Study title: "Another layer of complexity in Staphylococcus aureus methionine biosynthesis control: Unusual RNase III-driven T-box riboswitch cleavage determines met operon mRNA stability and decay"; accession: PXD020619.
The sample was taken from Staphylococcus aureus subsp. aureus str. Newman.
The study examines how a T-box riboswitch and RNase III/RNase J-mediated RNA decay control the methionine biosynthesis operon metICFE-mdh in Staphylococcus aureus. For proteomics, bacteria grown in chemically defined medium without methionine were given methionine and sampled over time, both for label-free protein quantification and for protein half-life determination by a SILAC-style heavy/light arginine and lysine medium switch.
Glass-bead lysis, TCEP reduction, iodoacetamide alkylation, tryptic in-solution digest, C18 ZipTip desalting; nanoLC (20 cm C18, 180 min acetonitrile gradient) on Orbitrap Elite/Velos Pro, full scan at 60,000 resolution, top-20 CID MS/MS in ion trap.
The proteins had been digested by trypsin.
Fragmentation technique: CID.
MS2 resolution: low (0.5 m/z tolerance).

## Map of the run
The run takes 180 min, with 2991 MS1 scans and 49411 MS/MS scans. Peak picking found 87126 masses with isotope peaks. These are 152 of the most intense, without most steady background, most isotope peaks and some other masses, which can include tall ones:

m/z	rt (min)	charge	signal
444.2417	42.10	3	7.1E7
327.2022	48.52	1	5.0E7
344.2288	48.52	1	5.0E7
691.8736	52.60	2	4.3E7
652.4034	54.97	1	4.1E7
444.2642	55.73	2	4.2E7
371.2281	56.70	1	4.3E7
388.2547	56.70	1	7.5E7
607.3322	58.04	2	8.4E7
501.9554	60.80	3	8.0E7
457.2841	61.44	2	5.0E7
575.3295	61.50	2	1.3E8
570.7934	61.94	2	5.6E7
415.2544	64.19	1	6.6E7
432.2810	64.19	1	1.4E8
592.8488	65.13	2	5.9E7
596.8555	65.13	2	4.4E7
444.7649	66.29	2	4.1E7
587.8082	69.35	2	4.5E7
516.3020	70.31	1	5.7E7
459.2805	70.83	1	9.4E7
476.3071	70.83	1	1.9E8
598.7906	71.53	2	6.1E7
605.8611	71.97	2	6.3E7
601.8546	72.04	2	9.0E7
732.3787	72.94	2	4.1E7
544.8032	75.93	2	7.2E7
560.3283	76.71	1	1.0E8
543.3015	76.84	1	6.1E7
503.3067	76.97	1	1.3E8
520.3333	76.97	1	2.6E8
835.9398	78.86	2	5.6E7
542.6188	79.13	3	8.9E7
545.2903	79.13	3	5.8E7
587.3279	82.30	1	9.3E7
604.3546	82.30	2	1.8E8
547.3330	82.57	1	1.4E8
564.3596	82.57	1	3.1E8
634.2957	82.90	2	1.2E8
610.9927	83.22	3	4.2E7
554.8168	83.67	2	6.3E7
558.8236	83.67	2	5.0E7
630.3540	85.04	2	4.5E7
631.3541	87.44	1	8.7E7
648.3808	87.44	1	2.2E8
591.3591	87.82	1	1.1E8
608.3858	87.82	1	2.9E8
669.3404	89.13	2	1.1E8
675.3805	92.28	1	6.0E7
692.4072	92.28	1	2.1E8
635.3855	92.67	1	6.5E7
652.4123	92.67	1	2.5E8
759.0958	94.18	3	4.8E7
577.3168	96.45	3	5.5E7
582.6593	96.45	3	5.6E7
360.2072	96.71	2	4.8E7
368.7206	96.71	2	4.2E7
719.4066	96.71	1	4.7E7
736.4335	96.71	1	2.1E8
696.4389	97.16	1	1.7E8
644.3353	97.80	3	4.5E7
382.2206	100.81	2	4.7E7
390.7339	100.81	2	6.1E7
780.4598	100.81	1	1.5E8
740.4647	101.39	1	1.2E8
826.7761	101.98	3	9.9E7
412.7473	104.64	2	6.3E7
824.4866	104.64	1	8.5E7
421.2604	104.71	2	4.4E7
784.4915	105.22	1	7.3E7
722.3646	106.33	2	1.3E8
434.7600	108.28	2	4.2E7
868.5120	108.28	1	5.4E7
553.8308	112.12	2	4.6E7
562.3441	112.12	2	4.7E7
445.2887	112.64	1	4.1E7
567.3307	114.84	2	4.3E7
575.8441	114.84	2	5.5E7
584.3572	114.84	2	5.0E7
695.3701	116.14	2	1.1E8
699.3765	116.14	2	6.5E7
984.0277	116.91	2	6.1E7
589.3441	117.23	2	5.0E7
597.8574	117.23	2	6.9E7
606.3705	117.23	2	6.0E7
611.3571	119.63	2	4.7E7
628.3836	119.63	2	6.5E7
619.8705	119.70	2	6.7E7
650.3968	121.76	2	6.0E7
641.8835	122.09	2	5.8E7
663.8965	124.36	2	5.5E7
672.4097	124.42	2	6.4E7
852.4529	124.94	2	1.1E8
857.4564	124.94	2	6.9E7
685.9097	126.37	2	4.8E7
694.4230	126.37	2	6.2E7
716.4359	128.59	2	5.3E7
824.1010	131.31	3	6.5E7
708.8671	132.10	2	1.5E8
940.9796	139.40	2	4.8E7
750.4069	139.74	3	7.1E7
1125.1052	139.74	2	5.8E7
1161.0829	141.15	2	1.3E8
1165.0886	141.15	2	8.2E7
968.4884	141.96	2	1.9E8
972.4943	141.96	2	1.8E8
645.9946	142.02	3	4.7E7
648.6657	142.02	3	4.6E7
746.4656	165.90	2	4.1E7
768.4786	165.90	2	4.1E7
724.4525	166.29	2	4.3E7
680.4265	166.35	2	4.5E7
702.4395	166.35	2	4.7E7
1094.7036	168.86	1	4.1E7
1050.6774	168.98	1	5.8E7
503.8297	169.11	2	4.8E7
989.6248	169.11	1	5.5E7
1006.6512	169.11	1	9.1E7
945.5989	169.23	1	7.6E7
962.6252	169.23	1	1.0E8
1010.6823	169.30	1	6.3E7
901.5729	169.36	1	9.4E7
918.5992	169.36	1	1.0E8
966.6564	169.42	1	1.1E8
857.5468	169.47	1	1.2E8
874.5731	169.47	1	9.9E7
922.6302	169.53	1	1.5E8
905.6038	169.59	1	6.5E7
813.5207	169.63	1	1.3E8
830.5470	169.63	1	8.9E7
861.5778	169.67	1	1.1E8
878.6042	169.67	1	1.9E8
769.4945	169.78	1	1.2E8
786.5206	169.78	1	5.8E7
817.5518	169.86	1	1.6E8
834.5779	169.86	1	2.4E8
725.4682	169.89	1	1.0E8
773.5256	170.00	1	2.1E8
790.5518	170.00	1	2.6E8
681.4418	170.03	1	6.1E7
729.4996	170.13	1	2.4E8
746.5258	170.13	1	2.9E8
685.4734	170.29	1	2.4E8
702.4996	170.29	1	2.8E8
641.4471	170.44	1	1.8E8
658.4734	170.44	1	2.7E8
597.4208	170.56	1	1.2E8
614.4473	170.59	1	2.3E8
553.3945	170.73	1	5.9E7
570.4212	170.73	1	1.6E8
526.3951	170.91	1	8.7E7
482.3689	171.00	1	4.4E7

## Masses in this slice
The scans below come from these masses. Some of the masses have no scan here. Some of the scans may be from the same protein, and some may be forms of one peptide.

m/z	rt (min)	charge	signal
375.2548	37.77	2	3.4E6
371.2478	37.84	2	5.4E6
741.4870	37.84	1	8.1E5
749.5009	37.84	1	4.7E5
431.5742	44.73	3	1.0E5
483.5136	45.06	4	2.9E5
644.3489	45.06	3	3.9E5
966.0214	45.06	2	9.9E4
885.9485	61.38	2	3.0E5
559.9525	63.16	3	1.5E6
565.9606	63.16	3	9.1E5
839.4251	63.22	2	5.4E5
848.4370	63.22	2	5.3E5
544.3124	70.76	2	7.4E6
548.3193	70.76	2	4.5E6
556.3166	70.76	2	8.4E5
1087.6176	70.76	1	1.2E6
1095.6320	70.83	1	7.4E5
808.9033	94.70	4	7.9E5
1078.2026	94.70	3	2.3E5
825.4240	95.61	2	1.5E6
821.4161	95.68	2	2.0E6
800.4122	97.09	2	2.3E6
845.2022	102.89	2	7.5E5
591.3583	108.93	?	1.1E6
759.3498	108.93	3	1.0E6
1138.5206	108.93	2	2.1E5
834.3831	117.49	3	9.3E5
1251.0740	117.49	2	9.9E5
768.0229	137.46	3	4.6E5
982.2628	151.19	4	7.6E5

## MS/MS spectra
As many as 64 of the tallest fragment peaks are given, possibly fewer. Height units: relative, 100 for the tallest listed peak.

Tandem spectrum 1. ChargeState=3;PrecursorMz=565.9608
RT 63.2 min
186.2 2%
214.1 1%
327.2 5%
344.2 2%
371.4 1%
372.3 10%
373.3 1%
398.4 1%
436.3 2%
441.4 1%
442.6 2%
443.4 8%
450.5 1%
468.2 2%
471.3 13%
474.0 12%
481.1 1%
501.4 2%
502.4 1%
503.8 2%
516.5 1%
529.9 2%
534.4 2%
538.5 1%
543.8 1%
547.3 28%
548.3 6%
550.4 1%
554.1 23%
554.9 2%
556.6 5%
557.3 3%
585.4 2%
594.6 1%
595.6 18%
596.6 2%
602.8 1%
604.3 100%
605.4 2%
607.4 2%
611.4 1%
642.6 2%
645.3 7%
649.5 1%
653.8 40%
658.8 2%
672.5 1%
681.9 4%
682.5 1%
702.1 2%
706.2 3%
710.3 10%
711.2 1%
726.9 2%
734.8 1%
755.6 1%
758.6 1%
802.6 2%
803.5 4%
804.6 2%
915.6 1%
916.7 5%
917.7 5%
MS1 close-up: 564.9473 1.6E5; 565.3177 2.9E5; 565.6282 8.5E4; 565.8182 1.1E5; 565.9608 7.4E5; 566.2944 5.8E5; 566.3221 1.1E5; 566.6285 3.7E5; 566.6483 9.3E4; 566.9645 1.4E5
Labelled peaks:
604.3: y10++
653.8: y11++
547.3: y9++
471.3: b4-H2O
474.0: y12+++
710.3: y12++
372.3: b3-H2O
503.8: y8++
585.4: b5-H2O
373.3: b3-H2O isotope
Proposed sequence: EFLVNSQDEEIAK[Label:13C(6)15N(2)]R[Label:13C(6)15N(4)]
Match probability: 0.90
Also possible: none

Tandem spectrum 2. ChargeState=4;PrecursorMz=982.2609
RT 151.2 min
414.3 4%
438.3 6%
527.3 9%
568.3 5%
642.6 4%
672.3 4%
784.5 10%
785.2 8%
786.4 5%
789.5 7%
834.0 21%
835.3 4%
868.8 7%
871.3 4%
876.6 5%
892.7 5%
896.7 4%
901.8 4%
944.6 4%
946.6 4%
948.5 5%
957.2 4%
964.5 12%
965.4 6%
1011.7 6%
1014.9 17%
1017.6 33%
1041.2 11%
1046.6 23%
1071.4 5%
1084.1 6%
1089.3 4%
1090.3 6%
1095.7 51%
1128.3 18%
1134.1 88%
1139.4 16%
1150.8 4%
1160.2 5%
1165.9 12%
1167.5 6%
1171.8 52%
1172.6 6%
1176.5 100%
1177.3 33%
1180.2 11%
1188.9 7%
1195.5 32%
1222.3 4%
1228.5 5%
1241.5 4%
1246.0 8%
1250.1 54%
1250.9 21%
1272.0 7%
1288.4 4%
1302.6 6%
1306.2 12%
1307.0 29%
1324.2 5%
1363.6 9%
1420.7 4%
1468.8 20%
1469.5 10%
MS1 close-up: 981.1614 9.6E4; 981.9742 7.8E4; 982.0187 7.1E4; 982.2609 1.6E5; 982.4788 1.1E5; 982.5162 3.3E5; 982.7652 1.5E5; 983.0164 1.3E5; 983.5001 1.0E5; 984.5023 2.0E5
Labelled peaks: none made
Proposed sequence: unassigned

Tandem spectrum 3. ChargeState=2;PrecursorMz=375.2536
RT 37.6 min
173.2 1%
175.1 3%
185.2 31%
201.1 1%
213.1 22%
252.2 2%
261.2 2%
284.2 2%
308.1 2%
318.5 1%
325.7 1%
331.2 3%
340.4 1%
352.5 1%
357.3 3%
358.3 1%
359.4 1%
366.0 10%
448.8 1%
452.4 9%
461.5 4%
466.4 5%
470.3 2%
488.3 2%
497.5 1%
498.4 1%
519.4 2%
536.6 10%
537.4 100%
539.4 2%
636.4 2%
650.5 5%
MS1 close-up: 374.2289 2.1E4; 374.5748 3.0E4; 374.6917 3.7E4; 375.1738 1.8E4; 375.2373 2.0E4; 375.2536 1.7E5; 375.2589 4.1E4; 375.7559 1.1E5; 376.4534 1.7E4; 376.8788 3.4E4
Labelled peaks:
537.4: y5
185.2: a2
213.1: b2
366.0: precursor-H2O++
650.5: y6
466.4: y4
357.3: a4
284.2: b3
519.4: y5-H2O
Proposed sequence: VIATLPK[Label:13C(6)15N(2)]
Match probability: 0.95
Also possible: none

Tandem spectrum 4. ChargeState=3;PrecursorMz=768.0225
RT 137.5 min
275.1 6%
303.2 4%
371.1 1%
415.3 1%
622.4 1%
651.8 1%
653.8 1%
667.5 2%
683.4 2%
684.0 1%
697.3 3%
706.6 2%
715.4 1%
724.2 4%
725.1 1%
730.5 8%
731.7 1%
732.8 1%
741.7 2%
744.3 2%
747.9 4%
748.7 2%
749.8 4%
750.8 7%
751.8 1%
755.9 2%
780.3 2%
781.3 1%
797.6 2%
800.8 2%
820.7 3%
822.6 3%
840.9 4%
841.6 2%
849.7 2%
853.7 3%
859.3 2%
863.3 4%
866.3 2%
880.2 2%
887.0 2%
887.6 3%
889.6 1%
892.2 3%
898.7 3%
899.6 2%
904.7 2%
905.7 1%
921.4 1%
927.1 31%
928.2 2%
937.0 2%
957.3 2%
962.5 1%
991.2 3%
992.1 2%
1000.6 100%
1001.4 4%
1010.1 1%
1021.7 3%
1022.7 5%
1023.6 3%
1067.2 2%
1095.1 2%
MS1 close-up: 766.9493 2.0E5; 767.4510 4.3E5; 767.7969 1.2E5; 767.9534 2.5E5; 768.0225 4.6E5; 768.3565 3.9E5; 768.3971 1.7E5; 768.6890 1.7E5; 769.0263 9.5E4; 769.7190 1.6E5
Labelled peaks:
1000.6: y17++
927.1: y16++
275.1: a2
303.2: b2
747.9: y12++
840.9: y14++
898.7: y15++
Proposed sequence: [Delta:H(2)C(2)]-LYFGDSVETDEDISKEWSR
Match probability: 0.60
Also possible: none

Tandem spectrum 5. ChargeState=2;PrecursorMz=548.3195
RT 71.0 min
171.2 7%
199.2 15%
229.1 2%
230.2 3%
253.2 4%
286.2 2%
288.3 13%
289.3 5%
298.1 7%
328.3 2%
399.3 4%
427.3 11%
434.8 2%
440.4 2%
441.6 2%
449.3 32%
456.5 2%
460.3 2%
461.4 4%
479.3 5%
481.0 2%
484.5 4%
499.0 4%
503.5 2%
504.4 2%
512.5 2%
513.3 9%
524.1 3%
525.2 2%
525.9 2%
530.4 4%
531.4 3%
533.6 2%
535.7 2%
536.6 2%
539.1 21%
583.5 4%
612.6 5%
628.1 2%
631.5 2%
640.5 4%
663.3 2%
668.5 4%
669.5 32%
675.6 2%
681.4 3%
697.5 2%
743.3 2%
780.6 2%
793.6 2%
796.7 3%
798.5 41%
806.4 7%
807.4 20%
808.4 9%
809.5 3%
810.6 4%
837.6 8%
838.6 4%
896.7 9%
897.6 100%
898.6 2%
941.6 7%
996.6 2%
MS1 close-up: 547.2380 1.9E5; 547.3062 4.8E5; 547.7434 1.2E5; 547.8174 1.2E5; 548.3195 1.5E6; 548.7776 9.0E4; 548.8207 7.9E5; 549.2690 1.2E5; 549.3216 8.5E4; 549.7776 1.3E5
Labelled peaks:
897.6: y8
798.5: y7
449.3: y8++
669.5: y6
539.1: precursor-H2O++
199.2: b2
427.3: b4
513.3: y4
171.2: a2
941.6: b9
612.6: y5
810.6: b8
583.5: b6
499.0: y9++
484.5: b5
898.6: y8 isotope
Proposed sequence: VVVEGVNIMK[Label:13C(6)15N(2)]
Match probability: 0.99
Also possible: none

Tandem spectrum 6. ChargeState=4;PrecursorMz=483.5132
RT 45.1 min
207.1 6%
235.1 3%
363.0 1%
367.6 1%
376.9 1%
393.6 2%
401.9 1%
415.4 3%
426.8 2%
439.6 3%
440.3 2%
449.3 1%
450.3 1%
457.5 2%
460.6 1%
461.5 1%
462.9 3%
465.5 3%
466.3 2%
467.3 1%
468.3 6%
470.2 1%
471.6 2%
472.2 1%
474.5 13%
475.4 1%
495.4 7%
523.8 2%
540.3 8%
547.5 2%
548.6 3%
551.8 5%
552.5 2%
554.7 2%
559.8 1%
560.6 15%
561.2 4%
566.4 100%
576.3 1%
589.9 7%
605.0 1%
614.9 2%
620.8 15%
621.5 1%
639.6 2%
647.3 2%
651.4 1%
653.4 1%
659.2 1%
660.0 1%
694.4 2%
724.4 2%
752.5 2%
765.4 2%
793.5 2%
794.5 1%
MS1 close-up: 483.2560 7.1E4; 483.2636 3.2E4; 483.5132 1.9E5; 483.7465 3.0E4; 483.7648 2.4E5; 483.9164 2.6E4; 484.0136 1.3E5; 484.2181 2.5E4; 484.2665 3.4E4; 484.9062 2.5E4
Labelled peaks:
566.4: y17+++
620.8: y18+++
560.6: y17-H2O+++
495.4: y10++
207.1: a2
551.8: y11++
235.1: b2
415.4: b8++
Proposed sequence: AYGAHNNTLGATLAGEVK[Label:13C(6)15N(2)]K[Label:13C(6)15N(2)]
Match probability: 0.99
Also possible: none

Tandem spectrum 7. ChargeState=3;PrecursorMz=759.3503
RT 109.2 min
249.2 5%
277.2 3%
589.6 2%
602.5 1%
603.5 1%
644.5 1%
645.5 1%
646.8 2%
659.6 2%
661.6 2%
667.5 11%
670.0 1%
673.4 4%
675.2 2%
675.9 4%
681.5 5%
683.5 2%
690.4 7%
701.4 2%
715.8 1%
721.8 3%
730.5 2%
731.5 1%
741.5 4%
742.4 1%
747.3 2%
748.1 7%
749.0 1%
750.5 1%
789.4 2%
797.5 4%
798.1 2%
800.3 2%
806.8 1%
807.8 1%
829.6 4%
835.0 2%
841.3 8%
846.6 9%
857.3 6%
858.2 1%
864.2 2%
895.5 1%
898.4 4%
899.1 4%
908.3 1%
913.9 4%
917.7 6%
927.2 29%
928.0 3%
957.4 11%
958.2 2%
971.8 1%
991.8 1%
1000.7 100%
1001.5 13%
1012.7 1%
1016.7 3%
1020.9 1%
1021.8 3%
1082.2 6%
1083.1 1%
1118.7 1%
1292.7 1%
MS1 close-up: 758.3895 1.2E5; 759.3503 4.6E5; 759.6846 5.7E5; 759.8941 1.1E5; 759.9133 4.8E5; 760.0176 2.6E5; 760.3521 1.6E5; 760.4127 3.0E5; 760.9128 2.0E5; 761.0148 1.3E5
Labelled peaks:
1000.7: y17++
927.2: y16++
667.5: y17+++
841.3: y14++ or b15-H2O++
748.1: y12++
1082.2: y18++
249.2: a2
898.4: y15++
797.5: y13++
721.8: y18+++
277.2: b2
Proposed sequence: LYFGDSVETDEDISKEWSR
Match probability: 0.99
Also possible: none

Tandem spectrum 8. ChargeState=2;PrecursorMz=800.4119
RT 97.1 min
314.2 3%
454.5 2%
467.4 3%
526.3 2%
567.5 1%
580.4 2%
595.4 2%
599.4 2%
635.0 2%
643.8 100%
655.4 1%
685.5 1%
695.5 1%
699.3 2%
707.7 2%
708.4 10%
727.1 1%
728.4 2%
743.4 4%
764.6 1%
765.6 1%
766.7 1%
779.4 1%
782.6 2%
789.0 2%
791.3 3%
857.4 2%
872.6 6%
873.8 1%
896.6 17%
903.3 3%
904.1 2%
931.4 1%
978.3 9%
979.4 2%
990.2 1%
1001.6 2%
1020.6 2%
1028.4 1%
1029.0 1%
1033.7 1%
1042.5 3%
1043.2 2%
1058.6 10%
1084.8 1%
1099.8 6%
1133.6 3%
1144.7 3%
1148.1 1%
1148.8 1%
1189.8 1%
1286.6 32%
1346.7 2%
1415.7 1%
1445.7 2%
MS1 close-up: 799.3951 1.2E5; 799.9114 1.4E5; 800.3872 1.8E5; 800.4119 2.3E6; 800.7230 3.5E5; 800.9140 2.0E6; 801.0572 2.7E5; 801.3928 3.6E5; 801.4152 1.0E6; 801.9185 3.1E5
Labelled peaks:
643.8: y11++
1286.6: y11
1058.6: y9
708.4: y12++
872.6: y7
743.4: y6
1133.6: b10
467.4: y4
314.2: b3
599.4: b6
1001.6: y8
1445.7: b13
Proposed sequence: ALEPMGEEYLNVVK[Label:13C(6)15N(2)]
Match probability: 0.99
Also possible: none

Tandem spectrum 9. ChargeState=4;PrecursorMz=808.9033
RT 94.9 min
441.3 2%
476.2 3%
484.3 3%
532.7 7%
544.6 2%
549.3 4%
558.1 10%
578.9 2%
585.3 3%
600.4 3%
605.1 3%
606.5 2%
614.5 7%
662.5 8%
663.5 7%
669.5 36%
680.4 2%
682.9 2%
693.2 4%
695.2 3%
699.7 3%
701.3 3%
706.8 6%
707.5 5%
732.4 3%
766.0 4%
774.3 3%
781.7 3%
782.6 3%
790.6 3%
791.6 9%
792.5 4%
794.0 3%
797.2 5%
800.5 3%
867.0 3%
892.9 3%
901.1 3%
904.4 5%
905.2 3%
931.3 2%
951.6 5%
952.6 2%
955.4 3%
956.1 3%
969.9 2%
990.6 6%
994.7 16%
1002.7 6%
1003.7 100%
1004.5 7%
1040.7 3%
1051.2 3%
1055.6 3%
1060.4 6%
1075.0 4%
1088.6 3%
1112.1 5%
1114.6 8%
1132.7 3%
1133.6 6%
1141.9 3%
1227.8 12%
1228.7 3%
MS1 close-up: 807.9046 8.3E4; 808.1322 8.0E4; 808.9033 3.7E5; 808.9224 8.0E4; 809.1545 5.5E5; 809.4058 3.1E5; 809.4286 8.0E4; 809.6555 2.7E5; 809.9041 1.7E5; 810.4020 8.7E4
Labelled peaks:
1003.7: y19++
669.5: y19+++
994.7: y19-H2O++
1227.8: b11 or b23-H2O++
558.1: b10++
1114.6: b10
662.5: y6
990.6: y9
951.6: b9
1088.6: y10-NH3
952.6: b9 isotope
Proposed sequence: IVSHSVQEAYLPTGEGC[Carbamidomethyl]LSVDDNVAGLVHR[Label:13C(6)15N(4)]
Match probability: 0.90
Also possible: none

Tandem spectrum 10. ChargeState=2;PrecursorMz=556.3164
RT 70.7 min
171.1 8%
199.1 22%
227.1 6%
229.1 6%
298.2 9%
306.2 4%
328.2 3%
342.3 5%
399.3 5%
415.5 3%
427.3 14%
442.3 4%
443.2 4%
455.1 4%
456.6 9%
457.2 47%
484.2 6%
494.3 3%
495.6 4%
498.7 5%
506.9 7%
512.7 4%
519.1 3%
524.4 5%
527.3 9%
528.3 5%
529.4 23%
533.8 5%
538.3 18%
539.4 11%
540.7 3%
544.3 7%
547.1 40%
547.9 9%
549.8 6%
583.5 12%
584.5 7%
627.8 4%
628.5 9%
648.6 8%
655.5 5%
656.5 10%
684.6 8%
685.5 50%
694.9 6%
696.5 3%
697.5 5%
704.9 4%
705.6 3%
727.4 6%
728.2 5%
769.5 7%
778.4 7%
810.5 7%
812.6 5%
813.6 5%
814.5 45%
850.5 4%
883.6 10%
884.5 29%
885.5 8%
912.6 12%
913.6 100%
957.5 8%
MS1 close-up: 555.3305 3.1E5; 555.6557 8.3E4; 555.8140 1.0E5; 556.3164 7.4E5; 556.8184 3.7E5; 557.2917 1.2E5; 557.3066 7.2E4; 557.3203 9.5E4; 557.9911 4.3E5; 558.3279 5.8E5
Against scan 5, this peptide measures about 15.99 Da heavier. Shared peaks include scan 5's b2, b4, b6 and b8. Shifted by that mass: that scan's b9 to 957.5, y4 to 529.4, y5 to 628.5, y6 to 685.5, y7 to 814.5.
Labelled peaks:
913.6: y8
685.5: y6
457.2: y8++
814.5: y7
547.1: precursor-H2O++
529.4: y4
199.1: b2
427.3: b4
583.5: b6
298.2: b3
628.5: y5
171.1: a2
957.5: b9
506.9: y9++
810.5: b8
697.5: b7
399.3: a4
Proposed sequence: VVVEGVNIM[Oxidation]K[Label:13C(6)15N(2)]
Match probability: 0.99
Also possible: none

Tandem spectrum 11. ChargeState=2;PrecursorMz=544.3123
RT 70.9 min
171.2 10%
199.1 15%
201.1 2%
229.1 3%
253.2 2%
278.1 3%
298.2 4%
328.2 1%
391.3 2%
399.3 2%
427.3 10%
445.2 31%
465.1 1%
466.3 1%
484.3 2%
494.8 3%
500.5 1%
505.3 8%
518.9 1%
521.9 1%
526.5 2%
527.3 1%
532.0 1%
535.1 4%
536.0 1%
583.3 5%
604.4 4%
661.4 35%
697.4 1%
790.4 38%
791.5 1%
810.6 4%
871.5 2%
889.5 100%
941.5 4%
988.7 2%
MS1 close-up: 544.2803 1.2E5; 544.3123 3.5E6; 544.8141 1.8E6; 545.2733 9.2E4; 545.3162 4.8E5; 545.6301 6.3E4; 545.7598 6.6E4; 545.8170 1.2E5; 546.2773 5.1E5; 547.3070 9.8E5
Relative to scan 5, this peptide measures about 8.01 Da lighter. The peaks in common include that scan's b2, b4, b5, b6, b8 and b9. Moved by the same mass: that scan's y4 to 505.3, y5 to 604.4, y6 to 661.4, y7 to 790.4, y8 to 889.5.
Labelled peaks:
889.5: y8
790.4: y7
661.4: y6
445.2: y8++
199.1: b2
427.3: b4
171.2: a2
505.3: y4
583.3: b6
298.2: b3
810.6: b8
604.4: y5
941.5: b9
494.8: y9++
278.1: y2
399.3: a4
391.3: y3
484.3: b5
697.4: b7
791.5: y7 isotope
466.3: b5-H2O
Proposed sequence: VVVEGVNIMK
Match probability: 0.99
Also possible: none

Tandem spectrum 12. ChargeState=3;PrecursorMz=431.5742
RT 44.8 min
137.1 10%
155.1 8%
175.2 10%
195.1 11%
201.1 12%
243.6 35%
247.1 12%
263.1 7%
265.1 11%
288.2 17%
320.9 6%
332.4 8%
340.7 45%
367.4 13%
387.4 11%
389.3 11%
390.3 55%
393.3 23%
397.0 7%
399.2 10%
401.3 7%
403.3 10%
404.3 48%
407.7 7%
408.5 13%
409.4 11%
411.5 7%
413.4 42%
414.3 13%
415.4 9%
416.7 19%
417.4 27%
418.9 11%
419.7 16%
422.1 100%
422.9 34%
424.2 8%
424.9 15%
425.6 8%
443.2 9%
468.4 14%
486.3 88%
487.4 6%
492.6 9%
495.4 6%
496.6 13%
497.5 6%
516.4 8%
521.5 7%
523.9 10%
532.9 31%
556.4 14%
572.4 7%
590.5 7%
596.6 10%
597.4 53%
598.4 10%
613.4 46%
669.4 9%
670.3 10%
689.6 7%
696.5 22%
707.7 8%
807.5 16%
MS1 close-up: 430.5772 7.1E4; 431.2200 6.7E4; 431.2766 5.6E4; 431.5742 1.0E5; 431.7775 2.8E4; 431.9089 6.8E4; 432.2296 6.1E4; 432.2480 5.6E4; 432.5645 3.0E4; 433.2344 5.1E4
Labelled peaks:
486.3: y4
404.3: b7++
613.4: b5
340.7: y6++
532.9: y9++
288.2: y2
807.5: b7
201.1: a2
389.3: y3
175.2: y1
670.3: b6
425.6: precursor-H2O+++
487.4: y4 isotope
Proposed sequence: DIIRDGHPTLR
Match probability: 0.99
Also possible: none

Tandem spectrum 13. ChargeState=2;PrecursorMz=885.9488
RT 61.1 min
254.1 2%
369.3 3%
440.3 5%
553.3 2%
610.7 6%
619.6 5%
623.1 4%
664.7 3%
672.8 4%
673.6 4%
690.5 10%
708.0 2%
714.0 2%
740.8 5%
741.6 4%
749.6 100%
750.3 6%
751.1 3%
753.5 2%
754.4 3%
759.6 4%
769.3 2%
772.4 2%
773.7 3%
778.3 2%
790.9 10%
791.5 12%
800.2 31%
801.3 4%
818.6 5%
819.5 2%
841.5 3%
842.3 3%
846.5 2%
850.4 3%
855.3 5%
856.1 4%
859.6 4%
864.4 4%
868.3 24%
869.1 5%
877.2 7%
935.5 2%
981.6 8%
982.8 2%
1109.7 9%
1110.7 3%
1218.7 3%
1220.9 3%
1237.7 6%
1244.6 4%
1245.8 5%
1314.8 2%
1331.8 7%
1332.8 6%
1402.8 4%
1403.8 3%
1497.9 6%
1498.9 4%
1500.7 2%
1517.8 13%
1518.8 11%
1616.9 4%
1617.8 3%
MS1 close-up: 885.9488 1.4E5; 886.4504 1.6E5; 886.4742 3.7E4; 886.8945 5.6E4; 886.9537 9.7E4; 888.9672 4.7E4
Labelled peaks:
749.6: y12++
800.2: y13++
1517.8: b13
1518.8: b13 isotope
790.9: y13-H2O++
690.5: y6
1109.7: y9
981.6: y8
877.2: precursor-H2O++
1331.8: b11
1237.7: y10
1497.9: y12
1332.8: b11 isotope
818.6: y7
619.6: y10++
440.3: y4
1498.9: y12 isotope
1402.8: b12
1616.9: b14
369.3: y3
1110.7: y9 isotope
1218.7: b10
1403.8: b12 isotope
1617.8: b14 isotope
819.5: y7 isotope
1500.7: b13-NH3
553.3: y5
982.8: y8 isotope
1314.8: b11-NH3
772.4: b7-H2O
935.5: b8-H2O
Proposed sequence: ATTPYQQYQHIADVK[Label:13C(6)15N(2)]
Match probability: 0.99
Also possible: none

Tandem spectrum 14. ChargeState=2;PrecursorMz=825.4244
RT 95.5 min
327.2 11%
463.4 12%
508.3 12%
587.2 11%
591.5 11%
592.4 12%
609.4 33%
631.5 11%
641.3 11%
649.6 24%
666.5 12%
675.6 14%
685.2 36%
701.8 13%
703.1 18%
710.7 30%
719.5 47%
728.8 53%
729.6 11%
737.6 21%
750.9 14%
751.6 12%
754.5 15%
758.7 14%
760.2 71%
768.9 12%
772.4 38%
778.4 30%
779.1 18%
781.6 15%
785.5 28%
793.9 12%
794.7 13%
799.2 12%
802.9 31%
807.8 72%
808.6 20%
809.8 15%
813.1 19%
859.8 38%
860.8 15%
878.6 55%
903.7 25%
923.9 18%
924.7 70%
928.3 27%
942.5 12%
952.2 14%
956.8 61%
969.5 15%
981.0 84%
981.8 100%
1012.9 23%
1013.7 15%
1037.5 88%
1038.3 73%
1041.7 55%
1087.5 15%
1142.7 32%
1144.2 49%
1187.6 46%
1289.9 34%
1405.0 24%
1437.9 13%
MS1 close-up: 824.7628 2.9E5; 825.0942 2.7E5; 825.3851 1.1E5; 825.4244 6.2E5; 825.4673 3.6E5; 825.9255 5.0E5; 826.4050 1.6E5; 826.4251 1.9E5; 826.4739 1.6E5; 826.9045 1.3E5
Labelled peaks:
760.2: b13++ or y13-H2O++
878.6: b8
1041.7: b9
719.5: y12++
1187.6: y10
772.4: y6
1289.9: b11
609.4: y5
1142.7: b10
703.1: b12++
754.5: y6-H2O
1437.9: y12
463.4: b4
592.4: y5-NH3
508.3: y4
768.9: y13++
327.2: b3
591.5: y5-H2O
Proposed sequence: LVNK[Label:13C(6)15N(2)]PNGFYTFDNL
Match probability: 0.99
Also possible: none

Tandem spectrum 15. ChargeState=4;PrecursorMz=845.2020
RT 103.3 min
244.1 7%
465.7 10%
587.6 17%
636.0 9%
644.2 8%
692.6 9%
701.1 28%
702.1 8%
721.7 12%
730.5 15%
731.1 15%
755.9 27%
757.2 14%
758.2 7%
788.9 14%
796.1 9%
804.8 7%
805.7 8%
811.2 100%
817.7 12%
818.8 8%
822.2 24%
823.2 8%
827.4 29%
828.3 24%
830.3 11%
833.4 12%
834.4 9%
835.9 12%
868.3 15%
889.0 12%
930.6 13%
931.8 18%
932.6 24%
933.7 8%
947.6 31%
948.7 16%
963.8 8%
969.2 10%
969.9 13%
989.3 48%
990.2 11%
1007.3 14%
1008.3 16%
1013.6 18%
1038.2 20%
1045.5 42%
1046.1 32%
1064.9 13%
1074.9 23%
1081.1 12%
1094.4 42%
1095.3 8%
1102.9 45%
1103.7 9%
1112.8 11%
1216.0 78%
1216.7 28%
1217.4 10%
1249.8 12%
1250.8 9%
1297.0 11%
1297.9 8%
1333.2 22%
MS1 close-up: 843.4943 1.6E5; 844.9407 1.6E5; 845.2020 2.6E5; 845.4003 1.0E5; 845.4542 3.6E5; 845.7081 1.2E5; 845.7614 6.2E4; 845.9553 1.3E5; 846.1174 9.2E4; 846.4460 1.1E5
Labelled peaks:
811.2: y23+++
1216.0: y23++
989.3: y18++
1102.9: y21++
1045.5: y19++ or b29+++
947.6: b8
701.1: b13++
755.9: b21+++
822.2: b15++
932.6: y17++
1333.2: b25++
1038.2: y29+++
1013.6: y9
587.6: b10++
1008.3: b19++
948.7: b8 isotope
868.3: y16++
788.9: b22+++
1064.9: b20++
833.4: b7
1249.8: y11
889.0: b25+++
1112.8: y10
1250.8: y11 isotope
804.8: y23-H2O+++
244.1: y2
Proposed sequence: HQKPTQLNPEGGILETEAAIHVSNVQLLDPK isolated at M+1
Match probability: 0.80
Also possible: none

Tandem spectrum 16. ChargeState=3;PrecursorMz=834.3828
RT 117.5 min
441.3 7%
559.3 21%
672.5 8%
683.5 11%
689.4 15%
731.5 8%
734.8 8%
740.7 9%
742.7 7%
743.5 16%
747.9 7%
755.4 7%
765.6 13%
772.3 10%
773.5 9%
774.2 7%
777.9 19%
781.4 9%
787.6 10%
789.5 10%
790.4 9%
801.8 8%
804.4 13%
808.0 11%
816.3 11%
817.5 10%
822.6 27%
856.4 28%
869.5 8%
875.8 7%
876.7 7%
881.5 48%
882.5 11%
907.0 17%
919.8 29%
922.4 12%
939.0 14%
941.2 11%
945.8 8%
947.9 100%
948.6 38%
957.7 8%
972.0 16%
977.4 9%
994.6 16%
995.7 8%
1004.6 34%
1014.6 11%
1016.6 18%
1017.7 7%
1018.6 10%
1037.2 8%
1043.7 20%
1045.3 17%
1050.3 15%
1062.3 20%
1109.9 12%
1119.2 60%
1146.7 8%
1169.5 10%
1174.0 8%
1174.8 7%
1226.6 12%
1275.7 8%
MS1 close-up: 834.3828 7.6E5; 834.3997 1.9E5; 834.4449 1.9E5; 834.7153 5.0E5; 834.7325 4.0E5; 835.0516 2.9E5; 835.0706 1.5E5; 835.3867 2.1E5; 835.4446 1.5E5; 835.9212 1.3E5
Labelled peaks:
948.6: y16-H2O++
856.4: y14++
559.3: y4
777.9: b15++
1016.6: b10
907.0: y15++
972.0: b18++
743.5: y12++
689.4: b7
1226.6: b12
922.4: b17++
808.0: y13++
772.3: b8-H2O
787.6: y6
1018.6: y8
869.5: b9-H2O
957.7: y16++
1174.0: b21++
672.5: b7-NH3
1275.7: y10
1146.7: y9
742.7: b14++
1017.7: b10 isotope
Proposed sequence: NAGVDMTTPEPIEQAC[Carbamidomethyl]EVFEQK[Label:13C(6)15N(2)]
Match probability: 0.90
Also possible: none

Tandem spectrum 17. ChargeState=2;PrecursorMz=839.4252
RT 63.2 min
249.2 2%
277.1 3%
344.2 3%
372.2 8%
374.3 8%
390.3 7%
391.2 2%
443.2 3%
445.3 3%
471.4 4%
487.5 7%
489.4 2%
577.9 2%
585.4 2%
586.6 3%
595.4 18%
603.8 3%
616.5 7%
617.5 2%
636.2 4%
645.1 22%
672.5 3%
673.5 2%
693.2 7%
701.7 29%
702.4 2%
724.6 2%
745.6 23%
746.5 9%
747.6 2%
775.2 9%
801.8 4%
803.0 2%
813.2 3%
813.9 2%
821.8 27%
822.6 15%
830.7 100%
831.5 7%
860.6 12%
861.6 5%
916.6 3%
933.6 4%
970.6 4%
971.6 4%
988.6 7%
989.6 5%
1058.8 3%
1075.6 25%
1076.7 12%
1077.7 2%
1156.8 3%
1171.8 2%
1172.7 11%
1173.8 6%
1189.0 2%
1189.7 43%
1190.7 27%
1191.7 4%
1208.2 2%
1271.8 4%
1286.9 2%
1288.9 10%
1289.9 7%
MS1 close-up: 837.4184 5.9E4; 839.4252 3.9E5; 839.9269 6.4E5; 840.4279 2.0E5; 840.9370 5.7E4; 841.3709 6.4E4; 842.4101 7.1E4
Relative to scan 1, the neutral mass is about 18.02 Da lighter. Shifted by that mass, divided by the ion's charge: that scan's y10++ to 595.4, y11++ to 645.1, y12++ to 701.7.
Labelled peaks:
830.7: precursor-H2O++
1189.7: y10
701.7: y12++
1190.7: y10 isotope
1075.6: y9
745.6: y6
645.1: y11++
595.4: y10++
860.6: y7
1076.7: y9 isotope
1172.7: y10-NH3
1288.9: y11
775.2: y13++
746.5: y6 isotope
374.3: y3
372.2: b3-H2O
988.6: y8
390.3: b3
616.5: y5
487.5: y4
1289.9: y11 isotope
861.6: y7 isotope
989.6: y8 isotope
471.4: b4-H2O
1271.8: y11-NH3
933.6: b8
970.6: y8-H2O
277.1: b2
672.5: b6-H2O
916.6: b8-NH3
1171.8: y10-H2O
391.2: b3 isotope
249.2: a2
617.5: y5 isotope
489.4: b4
Proposed sequence: EFLVNSQDEEIAKR
Match probability: 0.99
Also possible: none

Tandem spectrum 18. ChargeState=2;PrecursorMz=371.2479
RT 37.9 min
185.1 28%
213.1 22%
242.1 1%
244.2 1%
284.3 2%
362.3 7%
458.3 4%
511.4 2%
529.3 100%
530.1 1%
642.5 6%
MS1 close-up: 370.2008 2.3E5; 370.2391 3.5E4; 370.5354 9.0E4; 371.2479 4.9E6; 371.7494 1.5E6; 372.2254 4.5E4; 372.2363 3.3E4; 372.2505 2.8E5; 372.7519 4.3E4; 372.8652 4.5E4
Compared with scan 3, the neutral mass is about 8.01 Da lighter. The peaks in common include scan 3's b2 and b3. Moved by the same mass: that scan's y4 to 458.3, y5 to 529.3, y6 to 642.5.
Labelled peaks:
529.3: y5
185.1: a2
213.1: b2
362.3: precursor-H2O++
642.5: y6
458.3: y4
284.3: b3
511.4: y5-H2O
244.2: y2
Proposed sequence: VIATLPK
Match probability: 0.99
Also possible: none

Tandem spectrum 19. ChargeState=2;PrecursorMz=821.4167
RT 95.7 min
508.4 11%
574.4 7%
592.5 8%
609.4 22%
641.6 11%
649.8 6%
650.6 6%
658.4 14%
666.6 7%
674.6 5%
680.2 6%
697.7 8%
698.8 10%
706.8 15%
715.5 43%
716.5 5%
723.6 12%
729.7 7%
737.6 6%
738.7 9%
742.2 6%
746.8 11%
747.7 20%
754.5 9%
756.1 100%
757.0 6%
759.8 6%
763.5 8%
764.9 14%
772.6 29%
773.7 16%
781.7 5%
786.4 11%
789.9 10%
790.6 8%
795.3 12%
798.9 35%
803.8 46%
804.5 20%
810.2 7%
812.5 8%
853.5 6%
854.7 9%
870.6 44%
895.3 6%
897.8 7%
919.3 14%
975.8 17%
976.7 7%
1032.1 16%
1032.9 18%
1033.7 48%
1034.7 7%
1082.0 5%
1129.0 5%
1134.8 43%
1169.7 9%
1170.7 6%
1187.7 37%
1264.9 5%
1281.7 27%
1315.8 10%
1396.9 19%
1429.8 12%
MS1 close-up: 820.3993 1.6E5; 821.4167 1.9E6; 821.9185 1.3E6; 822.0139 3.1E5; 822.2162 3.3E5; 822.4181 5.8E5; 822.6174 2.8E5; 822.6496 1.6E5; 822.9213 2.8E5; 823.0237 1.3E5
Against scan 14, this peptide measures about 8.02 Da lighter. Recurring here: that scan's y4, y5, y6 and y10. Moved by the same mass: that scan's b8 to 870.6, b9 to 1033.7, b10 to 1134.8, b11 to 1281.7, y12 to 1429.8.
Labelled peaks:
756.1: b13++ or y13-H2O++
1033.7: b9
870.6: b8
715.5: y12++
1134.8: b10
1187.7: y10
772.6: y6
1281.7: b11
609.4: y5
1396.9: b12
773.7: y6 isotope
658.4: y11++
723.6: b7
1429.8: y12
508.4: y4
641.6: b11++
1315.8: y11
754.5: y6-H2O
1169.7: y10-H2O
812.5: precursor-H2O++
666.6: b6
1034.7: b9 isotope
853.5: b8-NH3
Proposed sequence: LVNKPNGFYTFDNL
Match probability: 0.99
Also possible: none

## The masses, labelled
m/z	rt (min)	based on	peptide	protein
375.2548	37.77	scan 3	VIATLPK[Label:13C(6)15N(2)]	rplX
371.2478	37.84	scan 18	VIATLPK	rplX
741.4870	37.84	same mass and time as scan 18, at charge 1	VIATLPK	rplX
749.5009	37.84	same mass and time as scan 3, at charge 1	VIATLPK[Label:13C(6)15N(2)]	rplX
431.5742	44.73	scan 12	DIIRDGHPTLR	def
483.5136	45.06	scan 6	AYGAHNNTLGATLAGEVK[Label:13C(6)15N(2)]K[Label:13C(6)15N(2)]	Oligopeptidase F (A0A0H3KBV6)
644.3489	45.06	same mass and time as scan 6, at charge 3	AYGAHNNTLGATLAGEVK[Label:13C(6)15N(2)]K[Label:13C(6)15N(2)]	Oligopeptidase F (A0A0H3KBV6)
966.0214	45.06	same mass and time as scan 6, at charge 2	AYGAHNNTLGATLAGEVK[Label:13C(6)15N(2)]K[Label:13C(6)15N(2)]	Oligopeptidase F (A0A0H3KBV6)
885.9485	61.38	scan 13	ATTPYQQYQHIADVK[Label:13C(6)15N(2)]	dapB
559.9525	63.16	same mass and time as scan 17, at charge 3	EFLVNSQDEEIAKR	def
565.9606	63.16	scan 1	EFLVNSQDEEIAK[Label:13C(6)15N(2)]R[Label:13C(6)15N(4)]	def
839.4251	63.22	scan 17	EFLVNSQDEEIAKR	def
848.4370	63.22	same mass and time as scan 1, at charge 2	EFLVNSQDEEIAK[Label:13C(6)15N(2)]R[Label:13C(6)15N(4)]	def
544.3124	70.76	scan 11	VVVEGVNIMK	rplX
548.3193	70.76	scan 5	VVVEGVNIMK[Label:13C(6)15N(2)]	rplX
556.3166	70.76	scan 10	VVVEGVNIM[Oxidation]K[Label:13C(6)15N(2)]	rplX
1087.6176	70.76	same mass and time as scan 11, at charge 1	VVVEGVNIMK	rplX
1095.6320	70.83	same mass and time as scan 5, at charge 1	VVVEGVNIMK[Label:13C(6)15N(2)]	rplX
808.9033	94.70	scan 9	IVSHSVQEAYLPTGEGC[Carbamidomethyl]LSVDDNVAGLVHR[Label:13C(6)15N(4)]	def
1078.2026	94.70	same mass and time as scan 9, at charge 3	IVSHSVQEAYLPTGEGC[Carbamidomethyl]LSVDDNVAGLVHR[Label:13C(6)15N(4)]	def
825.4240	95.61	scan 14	LVNK[Label:13C(6)15N(2)]PNGFYTFDNL	dapB
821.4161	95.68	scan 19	LVNKPNGFYTFDNL	dapB
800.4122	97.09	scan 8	ALEPMGEEYLNVVK[Label:13C(6)15N(2)]	Oligopeptidase F (A0A0H3KBV6)
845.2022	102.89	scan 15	HQKPTQLNPEGGILETEAAIHVSNVQLLDPK isolated at M+1 (uncertain)	rplX, if the peptide is right
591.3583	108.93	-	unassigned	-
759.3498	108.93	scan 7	LYFGDSVETDEDISKEWSR	Oligopeptidase F (A0A0H3KBV6)
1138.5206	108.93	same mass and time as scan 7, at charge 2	LYFGDSVETDEDISKEWSR	Oligopeptidase F (A0A0H3KBV6)
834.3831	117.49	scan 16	NAGVDMTTPEPIEQAC[Carbamidomethyl]EVFEQK[Label:13C(6)15N(2)]	Oligopeptidase F (A0A0H3KBV6)
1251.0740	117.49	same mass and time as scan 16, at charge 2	NAGVDMTTPEPIEQAC[Carbamidomethyl]EVFEQK[Label:13C(6)15N(2)]	Oligopeptidase F (A0A0H3KBV6)
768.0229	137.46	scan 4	[Delta:H(2)C(2)]-LYFGDSVETDEDISKEWSR (uncertain)	Oligopeptidase F (A0A0H3KBV6), if the peptide is right
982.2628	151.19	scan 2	unassigned	-

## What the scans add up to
- Scans 1, 9, 12 and 17: 3 peptides of Peptide deformylase (def, P68826). These scans cover residues 6-16, 39-52 and 95-124 of its 183 residues.
- Scans 3, 5, 10, 11 and 18: 2 peptides of Large ribosomal subunit protein uL24 (rplX, A6QJ81). These scans cover residues 23-29 and 33-42 of its 105 residues. Scan 15 may belong here too.
- Scans 6, 7, 8 and 16: 4 peptides of Oligopeptidase F (NWMN_0870, A0A0H3KBV6). These scans cover residues 226-244, 331-344, 496-514 and 571-592 of its 602 residues. Scan 4 may belong here too.
- Scans 13, 14 and 19: 2 peptides of 4-hydroxy-tetrahydrodipicolinate reductase (dapB, A6QGU7). These scans cover residues 36-50 and 227-240 of its 240 residues.